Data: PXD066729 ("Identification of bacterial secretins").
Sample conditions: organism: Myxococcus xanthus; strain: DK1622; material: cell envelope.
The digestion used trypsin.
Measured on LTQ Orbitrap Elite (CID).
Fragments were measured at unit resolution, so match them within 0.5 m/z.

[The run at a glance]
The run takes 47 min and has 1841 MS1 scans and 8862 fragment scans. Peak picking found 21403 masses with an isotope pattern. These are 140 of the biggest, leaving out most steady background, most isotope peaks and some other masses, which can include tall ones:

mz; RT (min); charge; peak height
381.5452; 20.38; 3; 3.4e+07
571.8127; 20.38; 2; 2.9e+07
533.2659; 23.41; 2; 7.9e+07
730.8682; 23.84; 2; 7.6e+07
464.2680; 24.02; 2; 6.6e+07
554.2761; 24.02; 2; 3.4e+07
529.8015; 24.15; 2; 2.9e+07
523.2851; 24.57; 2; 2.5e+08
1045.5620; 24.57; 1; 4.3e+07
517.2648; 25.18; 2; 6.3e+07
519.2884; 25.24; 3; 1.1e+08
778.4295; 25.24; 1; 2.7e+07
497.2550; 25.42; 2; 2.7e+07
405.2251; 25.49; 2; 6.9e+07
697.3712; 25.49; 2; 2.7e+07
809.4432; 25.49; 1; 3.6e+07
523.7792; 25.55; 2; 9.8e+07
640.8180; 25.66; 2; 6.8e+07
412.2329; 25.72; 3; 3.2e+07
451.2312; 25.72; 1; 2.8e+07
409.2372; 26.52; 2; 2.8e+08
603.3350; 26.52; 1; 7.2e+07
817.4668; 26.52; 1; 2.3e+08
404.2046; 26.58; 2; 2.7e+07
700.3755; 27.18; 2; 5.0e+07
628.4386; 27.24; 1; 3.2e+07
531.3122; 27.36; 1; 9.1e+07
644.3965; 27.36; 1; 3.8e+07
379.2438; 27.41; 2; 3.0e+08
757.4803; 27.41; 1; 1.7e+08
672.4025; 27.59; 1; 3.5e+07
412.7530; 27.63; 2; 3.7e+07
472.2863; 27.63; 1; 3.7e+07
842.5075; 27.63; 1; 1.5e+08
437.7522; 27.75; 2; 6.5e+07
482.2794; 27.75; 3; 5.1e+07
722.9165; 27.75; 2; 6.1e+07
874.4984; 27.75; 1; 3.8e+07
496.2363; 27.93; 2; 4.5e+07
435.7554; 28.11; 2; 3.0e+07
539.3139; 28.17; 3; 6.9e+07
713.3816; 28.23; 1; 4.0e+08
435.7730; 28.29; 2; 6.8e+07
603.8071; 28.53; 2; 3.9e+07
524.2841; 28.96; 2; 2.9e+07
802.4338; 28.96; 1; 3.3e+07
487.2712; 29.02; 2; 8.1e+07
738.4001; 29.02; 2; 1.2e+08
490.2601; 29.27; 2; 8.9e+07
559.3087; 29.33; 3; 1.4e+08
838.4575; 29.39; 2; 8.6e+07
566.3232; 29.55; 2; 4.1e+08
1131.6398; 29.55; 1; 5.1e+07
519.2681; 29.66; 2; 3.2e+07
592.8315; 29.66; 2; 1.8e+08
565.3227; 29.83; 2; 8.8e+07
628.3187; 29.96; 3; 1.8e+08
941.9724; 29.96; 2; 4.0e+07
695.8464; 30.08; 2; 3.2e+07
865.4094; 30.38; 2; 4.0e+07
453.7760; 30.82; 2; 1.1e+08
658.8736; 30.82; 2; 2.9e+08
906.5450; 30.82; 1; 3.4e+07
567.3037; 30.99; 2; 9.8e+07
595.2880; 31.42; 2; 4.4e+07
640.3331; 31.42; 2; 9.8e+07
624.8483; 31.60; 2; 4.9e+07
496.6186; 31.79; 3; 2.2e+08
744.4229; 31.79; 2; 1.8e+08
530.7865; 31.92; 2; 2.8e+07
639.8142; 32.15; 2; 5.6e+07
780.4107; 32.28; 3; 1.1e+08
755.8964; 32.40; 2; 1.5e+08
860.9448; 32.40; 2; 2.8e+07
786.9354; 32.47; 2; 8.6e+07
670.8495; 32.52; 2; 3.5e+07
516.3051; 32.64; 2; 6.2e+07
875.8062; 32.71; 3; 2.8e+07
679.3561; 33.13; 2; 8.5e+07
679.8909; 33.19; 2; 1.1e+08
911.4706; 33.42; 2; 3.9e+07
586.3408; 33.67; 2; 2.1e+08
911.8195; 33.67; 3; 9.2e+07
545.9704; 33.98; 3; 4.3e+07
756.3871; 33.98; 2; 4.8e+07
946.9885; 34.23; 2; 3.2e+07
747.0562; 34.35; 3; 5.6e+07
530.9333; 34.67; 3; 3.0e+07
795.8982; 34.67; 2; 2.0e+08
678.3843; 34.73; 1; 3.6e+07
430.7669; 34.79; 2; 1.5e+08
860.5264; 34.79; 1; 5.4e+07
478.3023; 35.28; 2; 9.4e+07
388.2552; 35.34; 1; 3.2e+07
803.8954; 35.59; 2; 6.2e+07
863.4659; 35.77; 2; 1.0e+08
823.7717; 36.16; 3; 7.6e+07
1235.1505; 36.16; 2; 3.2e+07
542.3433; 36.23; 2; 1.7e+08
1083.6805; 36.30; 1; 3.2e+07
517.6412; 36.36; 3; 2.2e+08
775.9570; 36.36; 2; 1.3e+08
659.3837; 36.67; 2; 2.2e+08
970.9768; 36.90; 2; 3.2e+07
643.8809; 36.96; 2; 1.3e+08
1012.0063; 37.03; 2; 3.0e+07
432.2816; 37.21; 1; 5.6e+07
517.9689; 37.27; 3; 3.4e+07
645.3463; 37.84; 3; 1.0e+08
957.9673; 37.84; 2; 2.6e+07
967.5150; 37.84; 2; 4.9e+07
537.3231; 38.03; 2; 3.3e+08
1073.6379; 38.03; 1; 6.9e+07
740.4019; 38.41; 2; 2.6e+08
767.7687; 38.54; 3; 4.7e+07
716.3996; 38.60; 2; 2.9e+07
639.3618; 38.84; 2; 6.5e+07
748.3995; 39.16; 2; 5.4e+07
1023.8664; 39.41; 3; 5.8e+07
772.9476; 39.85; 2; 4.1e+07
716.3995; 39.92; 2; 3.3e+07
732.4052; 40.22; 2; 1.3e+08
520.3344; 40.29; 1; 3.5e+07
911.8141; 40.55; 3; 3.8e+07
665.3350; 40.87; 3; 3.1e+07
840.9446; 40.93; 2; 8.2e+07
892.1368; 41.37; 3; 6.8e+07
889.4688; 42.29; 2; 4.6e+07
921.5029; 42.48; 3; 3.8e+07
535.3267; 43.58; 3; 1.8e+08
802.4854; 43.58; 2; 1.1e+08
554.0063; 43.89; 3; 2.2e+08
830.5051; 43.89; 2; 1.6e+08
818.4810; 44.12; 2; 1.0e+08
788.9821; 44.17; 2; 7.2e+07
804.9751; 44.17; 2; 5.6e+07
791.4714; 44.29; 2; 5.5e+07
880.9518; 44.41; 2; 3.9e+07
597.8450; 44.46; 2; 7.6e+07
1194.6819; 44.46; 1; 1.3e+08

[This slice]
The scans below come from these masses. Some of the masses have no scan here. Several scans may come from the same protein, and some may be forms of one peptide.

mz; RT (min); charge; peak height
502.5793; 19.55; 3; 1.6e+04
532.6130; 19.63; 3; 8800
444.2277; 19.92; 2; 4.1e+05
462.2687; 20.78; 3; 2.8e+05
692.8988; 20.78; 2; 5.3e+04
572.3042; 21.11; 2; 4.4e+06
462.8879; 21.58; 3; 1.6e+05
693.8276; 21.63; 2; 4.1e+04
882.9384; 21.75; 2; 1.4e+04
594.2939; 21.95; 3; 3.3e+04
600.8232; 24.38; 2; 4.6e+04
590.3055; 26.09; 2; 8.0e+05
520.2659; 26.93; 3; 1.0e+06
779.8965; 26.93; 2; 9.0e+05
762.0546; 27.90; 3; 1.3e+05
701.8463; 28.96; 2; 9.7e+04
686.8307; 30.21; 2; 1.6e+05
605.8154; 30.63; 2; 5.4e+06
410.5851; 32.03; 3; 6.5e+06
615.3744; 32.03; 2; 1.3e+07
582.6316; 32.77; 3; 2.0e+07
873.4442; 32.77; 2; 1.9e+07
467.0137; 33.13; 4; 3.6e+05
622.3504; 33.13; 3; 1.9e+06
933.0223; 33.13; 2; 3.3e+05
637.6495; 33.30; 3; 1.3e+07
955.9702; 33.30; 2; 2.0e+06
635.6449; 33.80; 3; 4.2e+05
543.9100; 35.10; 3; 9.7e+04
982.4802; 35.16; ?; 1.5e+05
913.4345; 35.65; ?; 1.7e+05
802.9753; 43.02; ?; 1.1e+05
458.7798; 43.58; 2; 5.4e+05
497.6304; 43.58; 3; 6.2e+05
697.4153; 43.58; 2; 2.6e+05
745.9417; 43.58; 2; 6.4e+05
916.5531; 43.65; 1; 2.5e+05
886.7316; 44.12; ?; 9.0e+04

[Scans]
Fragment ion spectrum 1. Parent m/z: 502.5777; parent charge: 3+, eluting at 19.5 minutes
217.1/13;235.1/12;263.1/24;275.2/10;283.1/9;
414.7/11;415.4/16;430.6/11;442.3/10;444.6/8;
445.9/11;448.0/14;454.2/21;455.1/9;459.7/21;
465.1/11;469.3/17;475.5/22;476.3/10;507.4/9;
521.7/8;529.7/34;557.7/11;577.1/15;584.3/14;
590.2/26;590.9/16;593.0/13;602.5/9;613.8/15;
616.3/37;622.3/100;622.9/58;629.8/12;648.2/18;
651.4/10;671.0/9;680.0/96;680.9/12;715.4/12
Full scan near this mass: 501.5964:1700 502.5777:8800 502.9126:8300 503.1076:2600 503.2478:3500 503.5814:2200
Sequence: FDGKPVM[+15.9949]VM[+15.9949]GHQK
Conf.: 99%
Fragment matches:
y2 275.2
y4 469.3
y5 616.3
y6 715.4
y9²⁺ 529.7
y11²⁺ 622.3
y12²⁺ 680.0
b2 263.1
b8²⁺ 445.9
a2 or y4²⁺ 235.1

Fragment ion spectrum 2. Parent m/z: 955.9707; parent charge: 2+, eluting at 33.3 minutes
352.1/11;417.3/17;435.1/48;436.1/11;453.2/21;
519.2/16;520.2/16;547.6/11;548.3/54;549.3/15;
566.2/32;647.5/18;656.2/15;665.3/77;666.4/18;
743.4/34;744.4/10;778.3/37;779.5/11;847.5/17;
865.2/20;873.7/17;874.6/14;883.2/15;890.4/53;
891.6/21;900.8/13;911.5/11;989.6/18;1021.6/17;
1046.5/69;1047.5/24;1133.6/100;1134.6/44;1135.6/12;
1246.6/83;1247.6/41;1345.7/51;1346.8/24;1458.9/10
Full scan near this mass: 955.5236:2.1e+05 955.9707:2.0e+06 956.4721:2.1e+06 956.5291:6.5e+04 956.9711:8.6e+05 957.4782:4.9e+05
Sequence: [+27.9949]-HGETIVLSGVFSHDEQK
Conf.: 85%
Competing matches: something else, 15%
Fragment matches:
y4 519.2
y5 656.2
y6 743.4
y7 890.4
y8 989.6
y9 1046.5
y10 1133.6
y11 1246.6
y12 1345.7
y13 1458.9
y16²⁺ 873.7
b3 352.1
b4 453.2
b5 566.2
b6 665.3
b7 778.3
b10 1021.6
b16²⁺ 883.2
b4-H2O 435.1
b5-H2O 548.3
b6-H2O 647.5
b8-H2O 847.5
b4-H2O M+1 436.1
b5-H2O M+1 549.3
b6 M+1 666.4
y6 M+1 744.4
b7 M+1 779.5
y7 M+1 891.6
y9 M+1 1047.5
y10 M+1 1134.6
y11 M+1 1247.6
y12 M+1 1346.8

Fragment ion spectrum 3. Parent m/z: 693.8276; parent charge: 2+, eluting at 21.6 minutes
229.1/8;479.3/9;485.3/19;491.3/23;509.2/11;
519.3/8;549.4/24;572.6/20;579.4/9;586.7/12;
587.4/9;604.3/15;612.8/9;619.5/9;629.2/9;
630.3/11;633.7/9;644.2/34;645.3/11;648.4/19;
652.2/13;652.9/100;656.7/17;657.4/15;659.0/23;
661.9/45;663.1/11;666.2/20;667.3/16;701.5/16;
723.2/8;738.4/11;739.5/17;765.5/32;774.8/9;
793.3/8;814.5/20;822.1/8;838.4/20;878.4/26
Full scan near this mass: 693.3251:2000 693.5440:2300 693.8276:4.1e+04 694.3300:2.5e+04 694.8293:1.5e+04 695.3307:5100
Sequence: ENQHLTDM[+15.9949]NLR
Conf.: 99%
Fragment matches:
y4 549.4
y6 765.5
y7 878.4
b4 509.2
b6 723.2
b7 838.4
b4-H2O 491.3
b5-H2O 604.3

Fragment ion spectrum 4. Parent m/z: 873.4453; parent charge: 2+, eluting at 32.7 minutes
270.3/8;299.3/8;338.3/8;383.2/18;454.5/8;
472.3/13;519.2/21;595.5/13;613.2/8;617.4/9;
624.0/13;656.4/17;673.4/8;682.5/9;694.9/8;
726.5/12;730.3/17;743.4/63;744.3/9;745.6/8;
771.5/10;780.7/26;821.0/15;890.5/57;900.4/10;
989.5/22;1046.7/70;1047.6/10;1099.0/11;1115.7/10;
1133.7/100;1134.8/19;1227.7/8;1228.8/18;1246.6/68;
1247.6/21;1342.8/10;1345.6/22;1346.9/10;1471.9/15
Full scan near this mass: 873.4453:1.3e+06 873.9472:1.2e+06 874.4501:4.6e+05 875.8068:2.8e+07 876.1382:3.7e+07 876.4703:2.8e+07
Relative to scan 2, this peptide measures about 165.05 Da lighter. Shared peaks include that scan's y5, y6, y7, y8, y9, y10, y11 and y12.
Sequence: GETIVLSGVFSHDEQK
Conf.: 99%
Fragment matches:
y4 519.2
y5 656.4
y6 743.4
y7 890.5
y8 989.5
y9 1046.7
y10 1133.7
y11 1246.6
y11²⁺ 624.0
y12 1345.6
y12²⁺ 673.4
y14²⁺ 780.7
b12 1227.7
b13 1342.8
b14 1471.9
y10-H2O 1115.7
y14-H2O²⁺ 771.5
b3-H2O 270.3
b4-H2O 383.2
b6-H2O 595.5
b7-H2O 682.5
a5 472.3
y6 M+1 744.3
y9 M+1 1047.6
y10 M+1 1134.8
y11 M+1 1247.6

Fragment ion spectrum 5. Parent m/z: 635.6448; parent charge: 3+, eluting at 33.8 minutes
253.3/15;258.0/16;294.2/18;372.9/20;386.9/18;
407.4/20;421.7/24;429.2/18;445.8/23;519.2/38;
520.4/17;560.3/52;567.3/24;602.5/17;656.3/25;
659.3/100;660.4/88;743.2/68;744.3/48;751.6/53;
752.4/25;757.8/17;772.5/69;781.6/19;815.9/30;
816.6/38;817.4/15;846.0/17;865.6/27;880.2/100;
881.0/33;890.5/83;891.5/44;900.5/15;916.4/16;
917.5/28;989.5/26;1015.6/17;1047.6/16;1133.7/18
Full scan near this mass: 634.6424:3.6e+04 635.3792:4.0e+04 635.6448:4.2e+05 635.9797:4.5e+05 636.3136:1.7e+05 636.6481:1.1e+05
Against scan 2, the neutral mass is about 6.01 Da lighter. Shared peaks include that scan's y4, y5, y6, y7, y8 and y10. Shifted by that mass, divided by the ion's charge: that scan's b5 to 560.3, b6 to 659.3, b7 to 772.5, b10 to 1015.6, b16²⁺ to 880.2.
Sequence: HGETIVLSGVFSHDEQK with a sodium ion in place of a proton (+21.982 Da) (unlocalised)
Conf.: 90%
Fragment matches:
y4 519.2
y5 656.3
y6 743.2
y7 890.5
y7²⁺ 445.8
y8 989.5
y10 1133.7
y10²⁺ 567.3
b5 560.3
b6 659.3
b7 772.5
b7²⁺ 386.9
b9 916.4
b10 1015.6
b14²⁺ 751.6
b15²⁺ 815.9
b16²⁺ 880.2
b4-H2O 429.2
y7 M+1 891.5

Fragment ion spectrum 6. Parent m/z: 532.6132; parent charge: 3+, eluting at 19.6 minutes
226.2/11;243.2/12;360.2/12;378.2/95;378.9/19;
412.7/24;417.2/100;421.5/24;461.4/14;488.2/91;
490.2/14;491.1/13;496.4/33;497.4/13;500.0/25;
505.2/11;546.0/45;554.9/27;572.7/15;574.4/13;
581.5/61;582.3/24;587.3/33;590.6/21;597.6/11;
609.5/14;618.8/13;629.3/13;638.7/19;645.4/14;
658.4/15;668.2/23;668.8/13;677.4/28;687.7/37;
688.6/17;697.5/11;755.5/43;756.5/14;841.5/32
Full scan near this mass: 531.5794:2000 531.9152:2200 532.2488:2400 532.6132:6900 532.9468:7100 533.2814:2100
Sequence: NKPQTGGGTPAVAGAGGR
Conf.: 90%
Fragment matches:
y4 360.2
y5 417.2
y6 488.2
y7 587.3
y8 658.4
y9 755.5
y9²⁺ 378.2
y16²⁺ 677.4
b2 243.2
b9 841.5
b9²⁺ 421.5
b12²⁺ 554.9
b13²⁺ 590.6
b14²⁺ 618.8
b2-NH3 226.2
b11-H2O²⁺ 496.4
b12-H2O²⁺ 546.0
b13-H2O²⁺ 581.5
b15-H2O²⁺ 645.4
b11²⁺ or y13-H2O²⁺ 505.2
y9 M+1 756.5

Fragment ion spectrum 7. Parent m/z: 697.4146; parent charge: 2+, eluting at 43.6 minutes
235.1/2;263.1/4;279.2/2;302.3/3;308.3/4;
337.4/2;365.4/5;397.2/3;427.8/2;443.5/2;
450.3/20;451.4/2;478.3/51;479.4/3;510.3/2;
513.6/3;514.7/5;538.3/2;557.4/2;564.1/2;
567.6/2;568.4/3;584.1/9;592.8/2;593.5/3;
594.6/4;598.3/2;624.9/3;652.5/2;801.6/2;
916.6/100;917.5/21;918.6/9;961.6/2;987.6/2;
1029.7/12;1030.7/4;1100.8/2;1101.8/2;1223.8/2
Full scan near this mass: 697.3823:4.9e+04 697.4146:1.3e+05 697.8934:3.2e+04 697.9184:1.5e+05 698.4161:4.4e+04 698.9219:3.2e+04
Sequence: GLGHIPIIGELFK
Conf.: 99%
Fragment matches:
y5 593.5
y8 916.6
y9 1029.7
y10²⁺ 584.1
y11 1223.8
b4 365.4
b5 478.3
b10 987.6
b11 1100.8
b6-H2O 557.4
a4 337.4
a5 450.3
b5 M+1 479.4
y8 M+1 917.5
y9 M+1 1030.7

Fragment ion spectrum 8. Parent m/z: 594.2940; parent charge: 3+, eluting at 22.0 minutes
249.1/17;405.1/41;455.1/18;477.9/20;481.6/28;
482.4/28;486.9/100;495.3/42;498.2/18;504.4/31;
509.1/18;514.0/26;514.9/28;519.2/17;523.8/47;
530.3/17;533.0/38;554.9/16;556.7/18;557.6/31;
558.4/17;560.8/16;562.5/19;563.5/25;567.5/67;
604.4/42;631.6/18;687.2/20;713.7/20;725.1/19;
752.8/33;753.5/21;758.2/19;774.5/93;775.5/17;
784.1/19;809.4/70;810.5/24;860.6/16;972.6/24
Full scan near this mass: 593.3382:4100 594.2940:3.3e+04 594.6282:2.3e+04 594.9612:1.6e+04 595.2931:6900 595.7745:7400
Sequence: M[+31.9898]LSHHGNPTGISAAVEK
Conf.: 40%
Competing matches: something else, 60%
Fragment matches:
y6 604.4
y8 774.5
y10 972.6
y10²⁺ 486.9
y15²⁺ 752.8
b7²⁺ 405.1
b9²⁺ 504.4
b10²⁺ 533.0
y10-H2O²⁺ 477.9
y12-H2O²⁺ 563.5
b9-H2O²⁺ 495.3
b10-H2O²⁺ 523.8
a2 249.1
b7 or y16²⁺ 809.4
y8 M+1 775.5

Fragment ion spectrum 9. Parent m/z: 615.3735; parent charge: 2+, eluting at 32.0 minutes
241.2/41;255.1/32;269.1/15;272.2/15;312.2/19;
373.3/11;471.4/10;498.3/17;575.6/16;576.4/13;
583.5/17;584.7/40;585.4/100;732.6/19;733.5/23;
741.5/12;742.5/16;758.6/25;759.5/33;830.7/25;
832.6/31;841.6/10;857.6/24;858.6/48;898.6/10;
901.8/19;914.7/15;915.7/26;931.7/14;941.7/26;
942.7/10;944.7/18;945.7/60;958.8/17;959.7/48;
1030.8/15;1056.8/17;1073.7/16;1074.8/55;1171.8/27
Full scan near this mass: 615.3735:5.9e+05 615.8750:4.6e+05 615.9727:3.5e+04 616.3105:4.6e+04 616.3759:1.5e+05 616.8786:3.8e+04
Sequence: RELVIFVTPR
Conf.: 98%
Fragment matches:
y2 272.2
y3 373.3
y6 732.6
y8 944.7
y9 1073.7
b4 498.3
b6 758.6
b7 857.6
y9-NH3 1056.8
b2-NH3 269.1
b6-NH3 741.5
b8-NH3 941.7
a5 583.5
b8-NH3 M+1 942.7

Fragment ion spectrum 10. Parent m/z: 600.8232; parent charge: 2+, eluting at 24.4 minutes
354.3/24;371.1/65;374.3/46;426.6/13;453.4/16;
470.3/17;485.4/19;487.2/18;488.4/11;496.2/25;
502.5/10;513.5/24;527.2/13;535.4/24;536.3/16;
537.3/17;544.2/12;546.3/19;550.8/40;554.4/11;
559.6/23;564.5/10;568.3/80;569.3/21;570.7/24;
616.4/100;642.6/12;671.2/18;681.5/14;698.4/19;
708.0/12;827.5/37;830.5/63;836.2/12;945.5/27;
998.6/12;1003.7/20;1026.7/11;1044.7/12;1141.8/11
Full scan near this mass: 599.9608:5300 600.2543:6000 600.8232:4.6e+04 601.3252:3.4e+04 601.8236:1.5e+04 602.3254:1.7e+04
Sequence: RVDVDIEQAR
Conf.: 99%
Fragment matches:
y3 374.3
y5 616.4
y7 830.5
y8 945.5
y9 1044.7
b3 371.1
b4 470.3
b6 698.4
b7 827.5
b9 1026.7
b3-NH3 354.3
b4-NH3 453.4
b5-NH3 568.3
b6-NH3 681.5
b5-NH3 M+1 569.3

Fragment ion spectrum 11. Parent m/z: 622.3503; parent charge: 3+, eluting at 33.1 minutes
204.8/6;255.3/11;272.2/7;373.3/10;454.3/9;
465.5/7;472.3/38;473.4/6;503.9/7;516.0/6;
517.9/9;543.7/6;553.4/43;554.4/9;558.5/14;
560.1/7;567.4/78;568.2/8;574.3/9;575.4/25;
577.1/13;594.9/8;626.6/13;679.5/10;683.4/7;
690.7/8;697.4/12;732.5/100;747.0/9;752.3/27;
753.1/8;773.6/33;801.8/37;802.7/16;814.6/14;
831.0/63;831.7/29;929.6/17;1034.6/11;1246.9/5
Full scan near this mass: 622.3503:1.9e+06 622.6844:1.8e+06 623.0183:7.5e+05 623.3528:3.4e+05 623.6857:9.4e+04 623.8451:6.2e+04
Against scan 9, the neutral mass is about 635.30 Da heavier. Recurring here: scan 9's y2, y3 and y6.
Sequence: GFDSTKRELVIFVTPR
Conf.: 99%
Fragment matches:
y2 272.2
y3 373.3
y4 472.3
y6 732.5
y7 831.7
y11²⁺ 679.5
y13²⁺ 773.6
y13³⁺ 516.0
y14²⁺ 831.0
b9 1034.6
b9²⁺ 517.9
b10²⁺ 567.4
b11 1246.9
b12²⁺ 697.4
b12³⁺ 465.5
b13²⁺ 747.0
y4-H2O 454.3
y7-NH3 814.6
b10-H2O²⁺ or b15-H2O³⁺ 558.5
y4 M+1 473.4

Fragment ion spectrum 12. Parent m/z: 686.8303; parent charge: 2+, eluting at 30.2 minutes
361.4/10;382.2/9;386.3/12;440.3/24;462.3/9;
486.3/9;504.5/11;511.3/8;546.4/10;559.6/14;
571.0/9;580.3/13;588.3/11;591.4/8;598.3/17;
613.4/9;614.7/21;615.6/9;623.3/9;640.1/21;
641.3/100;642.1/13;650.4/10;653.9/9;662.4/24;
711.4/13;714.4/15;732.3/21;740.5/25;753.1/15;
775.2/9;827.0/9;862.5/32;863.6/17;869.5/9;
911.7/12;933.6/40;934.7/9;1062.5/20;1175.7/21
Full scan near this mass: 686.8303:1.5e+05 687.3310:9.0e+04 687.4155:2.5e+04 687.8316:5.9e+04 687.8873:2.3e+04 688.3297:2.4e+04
Sequence: SGPFDEVPASPNR
Conf.: 90%
Fragment matches:
y3 386.3
y6 641.3
y7 740.5
y8 869.5
b5 504.5
b7 732.3
b5-H2O 486.3
b7-H2O 714.4
y6 M+1 642.1

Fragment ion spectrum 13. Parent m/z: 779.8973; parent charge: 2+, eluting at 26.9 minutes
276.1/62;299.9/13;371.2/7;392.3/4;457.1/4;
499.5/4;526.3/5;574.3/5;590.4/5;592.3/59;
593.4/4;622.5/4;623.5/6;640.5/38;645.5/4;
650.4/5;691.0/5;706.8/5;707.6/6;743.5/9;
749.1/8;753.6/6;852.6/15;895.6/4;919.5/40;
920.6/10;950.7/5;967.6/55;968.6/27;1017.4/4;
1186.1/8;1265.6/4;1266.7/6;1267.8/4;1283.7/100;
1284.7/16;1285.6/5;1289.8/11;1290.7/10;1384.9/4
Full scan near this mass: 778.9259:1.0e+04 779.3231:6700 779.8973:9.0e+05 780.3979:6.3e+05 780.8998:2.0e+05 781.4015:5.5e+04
Sequence: RIPGTDIVDNSDTR
Conf.: 99%
Fragment matches:
y2 276.1
y5 592.3
y6 707.6
y8 919.5
y12 1289.8
y12²⁺ 645.5
b6 640.5
b7 753.6
b8 852.6
b9 967.6
b12 1283.7
y5-H2O 574.3
b6-H2O 622.5
b6-NH3 623.5
b9-NH3 950.7
b12-H2O 1265.6
b12-NH3 1266.7
y5 M+1 593.4
y8 M+1 920.6
b9 M+1 968.6
b12-NH3 M+1 1267.8
b12 M+1 1284.7
y12 M+1 1290.7

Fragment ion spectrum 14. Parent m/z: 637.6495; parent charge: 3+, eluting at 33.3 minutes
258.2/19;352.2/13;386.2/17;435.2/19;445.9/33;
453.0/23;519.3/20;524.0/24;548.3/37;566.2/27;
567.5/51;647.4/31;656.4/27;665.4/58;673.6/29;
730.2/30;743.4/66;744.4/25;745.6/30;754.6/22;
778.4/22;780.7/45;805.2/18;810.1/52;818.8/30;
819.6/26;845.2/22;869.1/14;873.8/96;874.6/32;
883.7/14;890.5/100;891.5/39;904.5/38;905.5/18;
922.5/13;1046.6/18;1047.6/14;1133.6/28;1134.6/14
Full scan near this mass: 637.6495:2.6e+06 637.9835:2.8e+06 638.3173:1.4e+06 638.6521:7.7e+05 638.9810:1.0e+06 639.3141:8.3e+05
Same neutral mass as scan 2, in a different charge state and at about the same time. The peaks in common include scan 2's b7, y4, y5, y6, y7, y9, y10 and y16²⁺.
Sequence: [+27.9949]-HGETIVLSGVFSHDEQK
Conf.: 90%
Fragment matches:
y4 519.3
y5 656.4
y6 743.4
y7 890.5
y7²⁺ 445.9
y9 1046.6
y9²⁺ 524.0
y10 1133.6
y10²⁺ 567.5
y12²⁺ 673.6
y13²⁺ 730.2
y14²⁺ 780.7
y15²⁺ 845.2
y16²⁺ 873.8
b3 352.2
b5 566.2
b6 665.4
b7 778.4
b9 922.5
b14²⁺ 754.6
b15²⁺ 818.8
y2-NH3 258.2
y3-H2O 386.2
b4-H2O 435.2
b5-H2O 548.3
b6-H2O 647.4
b9-H2O 904.5
b14-H2O²⁺ 745.6
b15-H2O²⁺ 810.1
y6 M+1 744.4
y7 M+1 891.5
b9-H2O M+1 905.5
y9 M+1 1047.6
y10 M+1 1134.6

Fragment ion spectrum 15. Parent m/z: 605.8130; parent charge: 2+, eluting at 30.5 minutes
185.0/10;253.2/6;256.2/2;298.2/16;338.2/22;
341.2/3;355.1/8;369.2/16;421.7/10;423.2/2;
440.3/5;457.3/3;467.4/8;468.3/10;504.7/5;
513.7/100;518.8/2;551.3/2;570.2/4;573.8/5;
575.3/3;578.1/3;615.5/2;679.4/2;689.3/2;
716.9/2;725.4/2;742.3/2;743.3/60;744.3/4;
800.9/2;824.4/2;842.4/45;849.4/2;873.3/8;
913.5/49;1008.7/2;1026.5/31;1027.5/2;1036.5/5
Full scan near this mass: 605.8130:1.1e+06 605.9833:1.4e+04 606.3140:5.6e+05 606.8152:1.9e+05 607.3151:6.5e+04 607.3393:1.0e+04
Sequence: AILAVM[+15.9949]EEYR
Conf.: 99%
Fragment matches:
y2 338.2
y5 743.3
y6 842.4
y6²⁺ 421.7
y7 913.5
y7²⁺ 457.3
y8 1026.5
y8²⁺ 513.7
y9²⁺ 570.2
b2 185.0
b3 298.2
b4 369.2
b5 468.3
b6 615.5
b7 744.3
b8 873.3
b9 1036.5
y5-H2O 725.4
y6-H2O 824.4
y8-H2O²⁺ 504.7
a4 341.2
a5 440.3
y8 M+1 1027.5

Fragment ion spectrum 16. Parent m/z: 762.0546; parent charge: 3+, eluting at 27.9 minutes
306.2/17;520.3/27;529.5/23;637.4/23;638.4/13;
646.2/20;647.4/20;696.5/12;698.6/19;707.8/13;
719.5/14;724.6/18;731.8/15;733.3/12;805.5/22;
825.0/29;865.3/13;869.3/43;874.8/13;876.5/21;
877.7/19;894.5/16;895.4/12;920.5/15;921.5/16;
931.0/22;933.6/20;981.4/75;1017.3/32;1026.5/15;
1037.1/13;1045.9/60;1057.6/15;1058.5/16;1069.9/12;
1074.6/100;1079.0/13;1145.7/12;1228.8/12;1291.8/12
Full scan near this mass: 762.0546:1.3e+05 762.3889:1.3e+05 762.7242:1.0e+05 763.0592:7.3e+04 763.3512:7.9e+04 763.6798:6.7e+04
Sequence: HGETIVLSGVFSHDEQKSVSK
Conf.: 99%
Fragment matches:
y7 805.5
y8 920.5
y9 1057.6
y9²⁺ 529.5
y11 1291.8
y11²⁺ 646.2
y13²⁺ 724.6
y17²⁺ 931.0
y18²⁺ 981.4
y19²⁺ 1045.9
b6 637.4
b9 894.5
b16²⁺ 869.3
b19²⁺ 1026.5
b20²⁺ 1069.9
b3-H2O 306.2
b5-H2O 520.3
b9-H2O 876.5
b19-H2O²⁺ 1017.3

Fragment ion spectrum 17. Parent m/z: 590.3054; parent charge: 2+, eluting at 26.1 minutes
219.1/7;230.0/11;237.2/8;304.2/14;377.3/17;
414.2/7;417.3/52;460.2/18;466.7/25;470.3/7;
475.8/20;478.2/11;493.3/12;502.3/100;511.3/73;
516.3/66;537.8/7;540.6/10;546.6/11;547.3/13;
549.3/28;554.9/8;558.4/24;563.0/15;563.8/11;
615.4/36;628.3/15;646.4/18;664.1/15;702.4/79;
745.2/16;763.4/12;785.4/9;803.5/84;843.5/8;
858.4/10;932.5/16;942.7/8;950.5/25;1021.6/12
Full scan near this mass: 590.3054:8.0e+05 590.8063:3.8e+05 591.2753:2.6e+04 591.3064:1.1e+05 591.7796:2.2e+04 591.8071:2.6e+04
Sequence: SAAM[+15.9949]TSVVLER
Conf.: 99%
Fragment matches:
y2 304.2
y3 417.3
y4 516.3
y5 615.4
y6 702.4
y7 803.5
y8 950.5
y8²⁺ 475.8
y9 1021.6
y9²⁺ 511.3
b3 230.0
b4 377.3
b5 478.2
b8 763.4
y7-H2O 785.4
y8-H2O 932.5
y8-H2O²⁺ 466.7
y9-H2O²⁺ 502.3
y10-H2O²⁺ 537.8
b5-H2O 460.2
b9-H2O 858.4

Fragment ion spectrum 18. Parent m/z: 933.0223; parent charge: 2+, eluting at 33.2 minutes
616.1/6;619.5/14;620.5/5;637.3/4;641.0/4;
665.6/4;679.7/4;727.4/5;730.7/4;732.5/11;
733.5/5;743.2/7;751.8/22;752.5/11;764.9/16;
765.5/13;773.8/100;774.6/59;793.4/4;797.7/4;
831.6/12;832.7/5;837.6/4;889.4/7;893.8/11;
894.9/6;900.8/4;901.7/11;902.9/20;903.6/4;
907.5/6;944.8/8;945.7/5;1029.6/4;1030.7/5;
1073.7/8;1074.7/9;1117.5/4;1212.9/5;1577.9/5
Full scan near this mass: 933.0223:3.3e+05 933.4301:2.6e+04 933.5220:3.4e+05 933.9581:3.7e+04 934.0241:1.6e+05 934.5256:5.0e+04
Same neutral mass as scan 11, in a different charge state and at about the same time. Shared peaks include that scan's y6, y7, y11²⁺ and y13²⁺.
Sequence: GFDSTKRELVIFVTPR
Conf.: 99%
Fragment matches:
y5 619.5
y6 732.5
y7 831.6
y8 944.8
y9 1073.7
y11²⁺ 679.7
y13²⁺ 773.8
y10-NH3 1212.9
b8-H2O 903.6
y5 M+1 620.5
y6 M+1 733.5
y7 M+1 832.7
y8 M+1 945.7

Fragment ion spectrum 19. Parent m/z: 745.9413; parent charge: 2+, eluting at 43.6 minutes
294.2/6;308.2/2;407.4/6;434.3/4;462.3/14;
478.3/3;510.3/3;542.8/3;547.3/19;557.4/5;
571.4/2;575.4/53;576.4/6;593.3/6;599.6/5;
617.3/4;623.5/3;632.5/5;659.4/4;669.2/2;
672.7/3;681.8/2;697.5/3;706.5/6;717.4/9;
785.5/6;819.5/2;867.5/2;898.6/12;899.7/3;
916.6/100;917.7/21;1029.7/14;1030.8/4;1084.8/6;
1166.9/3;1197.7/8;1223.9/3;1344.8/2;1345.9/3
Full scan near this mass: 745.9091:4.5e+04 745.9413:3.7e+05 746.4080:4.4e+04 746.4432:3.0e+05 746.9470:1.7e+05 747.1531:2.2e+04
Against scan 7, the neutral mass is about 97.05 Da heavier. The two peak together, so the shorter may have broken off the longer in the ion source. The peaks in common include scan 7's y5, y8, y9 and y11. Moved by the same mass: scan 7's b4 to 462.3 (b5 here), b5 to 575.4 (b6 here), b10 to 1084.8 (b11 here), b11 to 1197.7 (b12 here).
Sequence: PGLGHIPIIGELFK
Conf.: 99%
Fragment matches:
y2 294.2
y3 407.4
y5 593.3
y6 706.5
y7 819.5
y8 916.6
y9 1029.7
y10 1166.9
y11 1223.9
y12²⁺ 669.2
y13²⁺ 697.5
b5 462.3
b6 575.4
b8 785.5
b9 898.6
b10²⁺ 478.3
b11 1084.8
b11²⁺ 542.8
b12 1197.7
b13 1344.8
b4-NH3 308.2
b6-H2O 557.4
a5 434.3
a6 547.3
b9 M+1 899.7
y8 M+1 917.7
y9 M+1 1030.8

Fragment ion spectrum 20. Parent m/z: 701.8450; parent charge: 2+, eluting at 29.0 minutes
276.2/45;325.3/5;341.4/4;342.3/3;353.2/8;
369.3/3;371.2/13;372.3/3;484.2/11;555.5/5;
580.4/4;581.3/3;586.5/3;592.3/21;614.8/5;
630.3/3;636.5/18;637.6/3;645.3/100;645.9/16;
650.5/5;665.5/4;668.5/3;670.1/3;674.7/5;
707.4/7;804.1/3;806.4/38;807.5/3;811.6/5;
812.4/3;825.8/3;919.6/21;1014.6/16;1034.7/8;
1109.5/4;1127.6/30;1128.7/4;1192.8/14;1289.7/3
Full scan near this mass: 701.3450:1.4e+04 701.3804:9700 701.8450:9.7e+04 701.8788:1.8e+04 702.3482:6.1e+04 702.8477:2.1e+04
Compared with scan 13, the neutral mass is about 156.10 Da lighter. Shared peaks include scan 13's y2, y5, y6, y8, y12 and y12²⁺. Moved by the same mass: scan 13's b6 to 484.2 (b5 here), b9 to 811.6 (b8 here), b12 to 1127.6 (b11 here).
Sequence: IPGTDIVDNSDTR
Conf.: 99%
Fragment matches:
y2 276.2
y5 592.3
y6 707.4
y7 806.4
y8 919.6
y9 1034.7
y11 1192.8
y12 1289.7
y12²⁺ 645.3
b4 369.3
b5 484.2
b8 811.6
b11 1127.6
y12-H2O²⁺ 636.5
b11-H2O 1109.5
a4 341.4
a7 668.5
y7 M+1 807.5
b11 M+1 1128.7

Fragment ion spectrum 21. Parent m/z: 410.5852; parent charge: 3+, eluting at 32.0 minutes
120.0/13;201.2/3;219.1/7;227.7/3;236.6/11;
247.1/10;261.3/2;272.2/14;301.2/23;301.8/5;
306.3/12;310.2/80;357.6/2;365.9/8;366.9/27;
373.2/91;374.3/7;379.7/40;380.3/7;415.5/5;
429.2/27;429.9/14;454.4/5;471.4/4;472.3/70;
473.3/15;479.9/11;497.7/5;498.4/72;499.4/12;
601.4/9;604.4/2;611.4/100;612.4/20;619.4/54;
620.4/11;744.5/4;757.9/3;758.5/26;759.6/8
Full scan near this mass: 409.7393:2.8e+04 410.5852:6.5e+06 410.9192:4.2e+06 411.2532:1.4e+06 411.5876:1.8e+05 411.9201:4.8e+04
The same neutral mass as scan 9, at another charge and at about the same time. Recurring here: scan 9's b4, b6, y2 and y3.
Sequence: RELVIFVTPR
Conf.: 99%
Fragment matches:
y2 272.2
y3 373.2
y4 472.3
y4²⁺ 236.6
y5 619.4
y5²⁺ 310.2
y6²⁺ 366.9
b4 498.4
b5 611.4
b5²⁺ 306.3
b6 758.5
b6²⁺ 379.7
b7²⁺ 429.2
b8²⁺ 479.9
y4-H2O 454.4
y5-H2O 601.4
y5-H2O²⁺ 301.2
imm(F) 120.0
y3 M+1 374.3
y4 M+1 473.3
b4 M+1 499.4
b5 M+1 612.4
y5 M+1 620.4
b6 M+1 759.6

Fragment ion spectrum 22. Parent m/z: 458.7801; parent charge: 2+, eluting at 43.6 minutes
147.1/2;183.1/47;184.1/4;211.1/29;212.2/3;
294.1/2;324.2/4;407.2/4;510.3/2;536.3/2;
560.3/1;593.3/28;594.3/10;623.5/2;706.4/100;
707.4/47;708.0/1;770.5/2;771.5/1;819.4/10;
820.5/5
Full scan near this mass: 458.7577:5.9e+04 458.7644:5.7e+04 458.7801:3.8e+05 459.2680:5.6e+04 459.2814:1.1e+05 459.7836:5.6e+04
Relative to scan 7, this peptide measures about 477.27 Da lighter. The two peak together, so the shorter may have broken off the longer in the ion source. Recurring here: that scan's y5. Moved by the same mass: that scan's b10 to 510.3 (b5 here), b11 to 623.5 (b6 here).
Sequence: PIIGELFK
Conf.: 99%
Fragment matches:
y1 147.1
y2 294.1
y3 407.2
y4 536.3
y5 593.3
y6 706.4
y7 819.4
b2 211.1
b3 324.2
b5 510.3
b6 623.5
b7 770.5
a2 183.1
y5 M+1 594.3
y6 M+1 707.4
y7 M+1 820.5

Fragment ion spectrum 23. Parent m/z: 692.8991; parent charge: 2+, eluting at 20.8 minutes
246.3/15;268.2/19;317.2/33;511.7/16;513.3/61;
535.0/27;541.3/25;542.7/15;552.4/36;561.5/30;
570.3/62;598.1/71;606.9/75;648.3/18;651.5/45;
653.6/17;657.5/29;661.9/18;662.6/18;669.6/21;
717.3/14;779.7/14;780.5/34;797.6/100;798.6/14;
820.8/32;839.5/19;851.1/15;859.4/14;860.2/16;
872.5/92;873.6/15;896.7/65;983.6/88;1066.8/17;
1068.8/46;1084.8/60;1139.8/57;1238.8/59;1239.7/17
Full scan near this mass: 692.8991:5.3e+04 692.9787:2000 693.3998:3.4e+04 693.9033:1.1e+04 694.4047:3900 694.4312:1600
Sequence: ATQTSVQRPVAVK
Conf.: 99%
Fragment matches:
y2 246.3
y3 317.2
y5 513.3
y6 669.6
y7 797.6
y8 896.7
y9 983.6
y10 1084.8
y11²⁺ 606.9
y12²⁺ 657.5
b8 872.5
b10 1068.8
b10²⁺ 535.0
b11 1139.8
b12 1238.8
y10-H2O 1066.8
b6-H2O or b11²⁺ 570.3
y7 M+1 798.6
b8 M+1 873.6
b12 M+1 1239.7

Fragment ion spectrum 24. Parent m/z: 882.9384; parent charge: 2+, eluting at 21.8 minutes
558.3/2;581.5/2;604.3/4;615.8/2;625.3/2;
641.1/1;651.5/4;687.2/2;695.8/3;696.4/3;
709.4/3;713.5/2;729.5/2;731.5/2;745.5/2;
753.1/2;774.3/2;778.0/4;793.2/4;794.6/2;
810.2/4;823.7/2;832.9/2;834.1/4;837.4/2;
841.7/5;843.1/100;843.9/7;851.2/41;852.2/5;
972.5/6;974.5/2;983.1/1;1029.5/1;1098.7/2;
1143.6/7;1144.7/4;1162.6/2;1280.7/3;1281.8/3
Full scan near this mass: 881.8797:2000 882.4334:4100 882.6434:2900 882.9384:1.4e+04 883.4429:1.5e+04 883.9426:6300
Sequence: M[+15.9949]LSHHGNPTGISAAVEK
Conf.: 99%
Fragment matches:
y10 972.5
y13 1280.7
y14²⁺ 709.4
b7 793.2
b14²⁺ 695.8
y13 M+1 1281.8

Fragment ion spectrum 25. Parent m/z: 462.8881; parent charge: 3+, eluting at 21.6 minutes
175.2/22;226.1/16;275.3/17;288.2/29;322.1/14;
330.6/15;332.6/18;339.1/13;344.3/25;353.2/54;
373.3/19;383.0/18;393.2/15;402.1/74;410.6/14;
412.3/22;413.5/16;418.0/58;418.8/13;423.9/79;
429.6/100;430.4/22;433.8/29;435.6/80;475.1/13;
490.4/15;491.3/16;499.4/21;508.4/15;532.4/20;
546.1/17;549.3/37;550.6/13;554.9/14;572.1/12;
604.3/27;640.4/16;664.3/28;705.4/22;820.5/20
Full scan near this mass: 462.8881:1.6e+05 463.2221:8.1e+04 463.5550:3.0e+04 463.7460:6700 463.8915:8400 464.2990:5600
Sequence: ENQHLTDM[+15.9949]NLR
Conf.: 99%
Fragment matches:
y1 175.2
y2 288.2
y3 402.1
y4 549.3
y4²⁺ 275.3
y5 664.3
y5²⁺ 332.6
y8²⁺ 508.4
y8-H2O²⁺ 499.4
b2-H2O 226.1
b4-H2O 491.3
b5-H2O 604.3
b6-H2O 705.4
b6-H2O²⁺ 353.2

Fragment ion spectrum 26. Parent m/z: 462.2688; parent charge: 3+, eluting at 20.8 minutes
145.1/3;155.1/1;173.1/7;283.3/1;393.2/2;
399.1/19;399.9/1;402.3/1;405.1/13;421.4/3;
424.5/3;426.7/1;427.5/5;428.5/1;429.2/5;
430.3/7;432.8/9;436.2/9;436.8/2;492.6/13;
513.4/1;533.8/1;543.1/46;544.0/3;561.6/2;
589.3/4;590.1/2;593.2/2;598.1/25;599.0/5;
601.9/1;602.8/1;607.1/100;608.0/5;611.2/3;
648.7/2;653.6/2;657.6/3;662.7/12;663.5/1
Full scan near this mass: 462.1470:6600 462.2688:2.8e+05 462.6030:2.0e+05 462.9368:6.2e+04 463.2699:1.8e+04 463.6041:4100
Sequence: ATQTSVQRPVAVK
Conf.: 99%
Fragment matches:
y9²⁺ 492.6
y10²⁺ 543.1
y11²⁺ 607.1
y11³⁺ 405.1
y12²⁺ 657.6
b2 173.1
y11-H2O²⁺ 598.1
y12-H2O³⁺ 432.8
a2 145.1

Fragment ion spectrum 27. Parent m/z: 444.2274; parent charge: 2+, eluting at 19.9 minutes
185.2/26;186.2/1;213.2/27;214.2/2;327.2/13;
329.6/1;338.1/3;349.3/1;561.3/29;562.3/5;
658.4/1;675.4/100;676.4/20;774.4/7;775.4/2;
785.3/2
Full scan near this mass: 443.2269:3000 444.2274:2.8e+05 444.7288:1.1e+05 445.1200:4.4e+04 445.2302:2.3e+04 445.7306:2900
Sequence: IVNPDSDK
Conf.: 99%
Fragment matches:
y3 349.3
y5 561.3
y6 675.4
y6²⁺ 338.1
y7 774.4
b2 213.2
b3 327.2
a2 185.2
y5 M+1 562.3
y6 M+1 676.4
y7 M+1 775.4

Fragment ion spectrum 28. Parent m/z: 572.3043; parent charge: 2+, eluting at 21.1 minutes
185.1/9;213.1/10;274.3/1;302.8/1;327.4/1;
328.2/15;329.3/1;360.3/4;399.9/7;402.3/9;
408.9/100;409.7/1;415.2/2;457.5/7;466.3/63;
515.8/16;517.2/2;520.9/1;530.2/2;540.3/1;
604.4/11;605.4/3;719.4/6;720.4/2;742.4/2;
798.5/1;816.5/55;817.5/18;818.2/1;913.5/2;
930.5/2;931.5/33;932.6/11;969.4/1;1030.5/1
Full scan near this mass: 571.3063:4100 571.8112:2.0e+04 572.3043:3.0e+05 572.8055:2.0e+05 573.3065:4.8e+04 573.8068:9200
Relative to scan 27, the neutral mass is about 256.15 Da heavier. Shared peaks include scan 27's b2. Moved by the same mass, divided by the ion's charge: scan 27's y6 to 931.5 (y8 here), y6²⁺ to 466.3 (y8²⁺ here).
Sequence: IVN[+0.9840]PDSDKVR
Conf.: 99%
Fragment matches:
y2 274.3
y3 402.3
y4 517.2
y5 604.4
y6 719.4
y6²⁺ 360.3
y7 816.5
y7²⁺ 408.9
y8 931.5
y8²⁺ 466.3
y9²⁺ 515.8
b2 213.1
b3 328.2
b5 540.3
b7 742.4
y7-H2O 798.5
y7-H2O²⁺ 399.9
y8-H2O 913.5
y8-H2O²⁺ 457.5
a2 185.1
y5 M+1 605.4
y6 M+1 720.4
y7 M+1 817.5
y8 M+1 932.6

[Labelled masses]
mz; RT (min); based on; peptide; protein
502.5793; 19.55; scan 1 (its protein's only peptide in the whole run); FDGKPVM[+15.9949]VM[+15.9949]GHQK; accA (rests on one peptide)
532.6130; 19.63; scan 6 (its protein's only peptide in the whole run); NKPQTGGGTPAVAGAGGR; yidC (rests on one peptide)
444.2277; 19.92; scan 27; IVNPDSDK; Protein transporter, outer bacterial membrane secretin (Secretin) family (Q1D7R4)
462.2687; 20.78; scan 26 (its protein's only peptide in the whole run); ATQTSVQRPVAVK; non-specific serine/threonine protein kinase (Q1D736) (rests on one peptide)
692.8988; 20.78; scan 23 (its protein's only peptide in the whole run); ATQTSVQRPVAVK; non-specific serine/threonine protein kinase (Q1D736) (rests on one peptide)
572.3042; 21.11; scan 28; IVN[+0.9840]PDSDKVR; Protein transporter, outer bacterial membrane secretin (Secretin) family (Q1D7R4)
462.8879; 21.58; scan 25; ENQHLTDM[+15.9949]NLR; NADH dehydrogenase I, M subunit (Q1DDD2)
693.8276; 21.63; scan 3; ENQHLTDM[+15.9949]NLR; NADH dehydrogenase I, M subunit (Q1DDD2)
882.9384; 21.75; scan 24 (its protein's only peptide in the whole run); M[+15.9949]LSHHGNPTGISAAVEK; RND transporter, hydrophobe/amphiphile efflux-1 (HAE1) family (Q1D847) (rests on one peptide)
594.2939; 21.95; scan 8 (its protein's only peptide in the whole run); M[+31.9898]LSHHGNPTGISAAVEK (only a guess); RND transporter, hydrophobe/amphiphile efflux-1 (HAE1) family (Q1D847), if the peptide is right (rests on one peptide)
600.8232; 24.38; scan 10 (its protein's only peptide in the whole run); RVDVDIEQAR; Efflux transporter, outer membrane efflux protein (Q1D5I8) (rests on one peptide)
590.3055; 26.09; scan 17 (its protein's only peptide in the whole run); SAAM[+15.9949]TSVVLER; Membrane protein (Q1D426) (rests on one peptide)
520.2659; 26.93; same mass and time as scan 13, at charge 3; RIPGTDIVDNSDTR; Lipoprotein (Q1D9C9)
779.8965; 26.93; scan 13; RIPGTDIVDNSDTR; Lipoprotein (Q1D9C9)
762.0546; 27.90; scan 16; HGETIVLSGVFSHDEQKSVSK; Protein transporter, outer bacterial membrane secretin (Secretin) family (Q1D7R4)
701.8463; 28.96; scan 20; IPGTDIVDNSDTR; Lipoprotein (Q1D9C9)
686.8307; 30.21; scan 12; SGPFDEVPASPNR; hmgA
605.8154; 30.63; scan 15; AILAVM[+15.9949]EEYR; Lipoprotein (Q1D9C9)
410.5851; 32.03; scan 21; RELVIFVTPR; Protein transporter, outer bacterial membrane secretin (Secretin) family (Q1D7R4)
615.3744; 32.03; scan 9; RELVIFVTPR; Protein transporter, outer bacterial membrane secretin (Secretin) family (Q1D7R4)
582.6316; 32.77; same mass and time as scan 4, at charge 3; GETIVLSGVFSHDEQK; Protein transporter, outer bacterial membrane secretin (Secretin) family (Q1D7R4)
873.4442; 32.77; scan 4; GETIVLSGVFSHDEQK; Protein transporter, outer bacterial membrane secretin (Secretin) family (Q1D7R4)
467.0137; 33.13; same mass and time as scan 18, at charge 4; GFDSTKRELVIFVTPR; Protein transporter, outer bacterial membrane secretin (Secretin) family (Q1D7R4)
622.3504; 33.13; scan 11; GFDSTKRELVIFVTPR; Protein transporter, outer bacterial membrane secretin (Secretin) family (Q1D7R4)
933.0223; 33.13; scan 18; GFDSTKRELVIFVTPR; Protein transporter, outer bacterial membrane secretin (Secretin) family (Q1D7R4)
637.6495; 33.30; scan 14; [+27.9949]-HGETIVLSGVFSHDEQK; Protein transporter, outer bacterial membrane secretin (Secretin) family (Q1D7R4)
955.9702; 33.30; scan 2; [+27.9949]-HGETIVLSGVFSHDEQK; Protein transporter, outer bacterial membrane secretin (Secretin) family (Q1D7R4)
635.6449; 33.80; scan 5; HGETIVLSGVFSHDEQK, carrying a sodium ion in place of a proton (+21.982 Da) at an undetermined site; Protein transporter, outer bacterial membrane secretin (Secretin) family (Q1D7R4)
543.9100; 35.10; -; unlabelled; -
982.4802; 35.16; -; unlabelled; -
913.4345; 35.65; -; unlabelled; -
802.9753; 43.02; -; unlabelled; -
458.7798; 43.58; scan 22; PIIGELFK; Protein transporter, outer bacterial membrane secretin (Secretin) family (Q1D7R4)
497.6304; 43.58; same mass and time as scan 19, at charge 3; PGLGHIPIIGELFK; Protein transporter, outer bacterial membrane secretin (Secretin) family (Q1D7R4)
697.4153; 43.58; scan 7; GLGHIPIIGELFK; Protein transporter, outer bacterial membrane secretin (Secretin) family (Q1D7R4)
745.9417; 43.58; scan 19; PGLGHIPIIGELFK; Protein transporter, outer bacterial membrane secretin (Secretin) family (Q1D7R4)
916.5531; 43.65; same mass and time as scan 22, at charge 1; PIIGELFK; Protein transporter, outer bacterial membrane secretin (Secretin) family (Q1D7R4)
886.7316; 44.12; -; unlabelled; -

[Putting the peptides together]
- Scans 2, 4, 5, 7, 9, 11, 14, 16, 18, 19, 21, 22, 27 and 28: 10 peptides of Protein transporter, outer bacterial membrane secretin (Secretin) family (MXAN_3106, Q1D7R4, Myxococcus xanthus). These scans cover residues 396-416, 418-431 and 434-459 of its 482 residues.
- Scans 13, 15 and 20: 3 peptides of Lipoprotein (MXAN_2525, Q1D9C9, Myxococcus xanthus). These scans cover residues 21-44 of its 155 residues.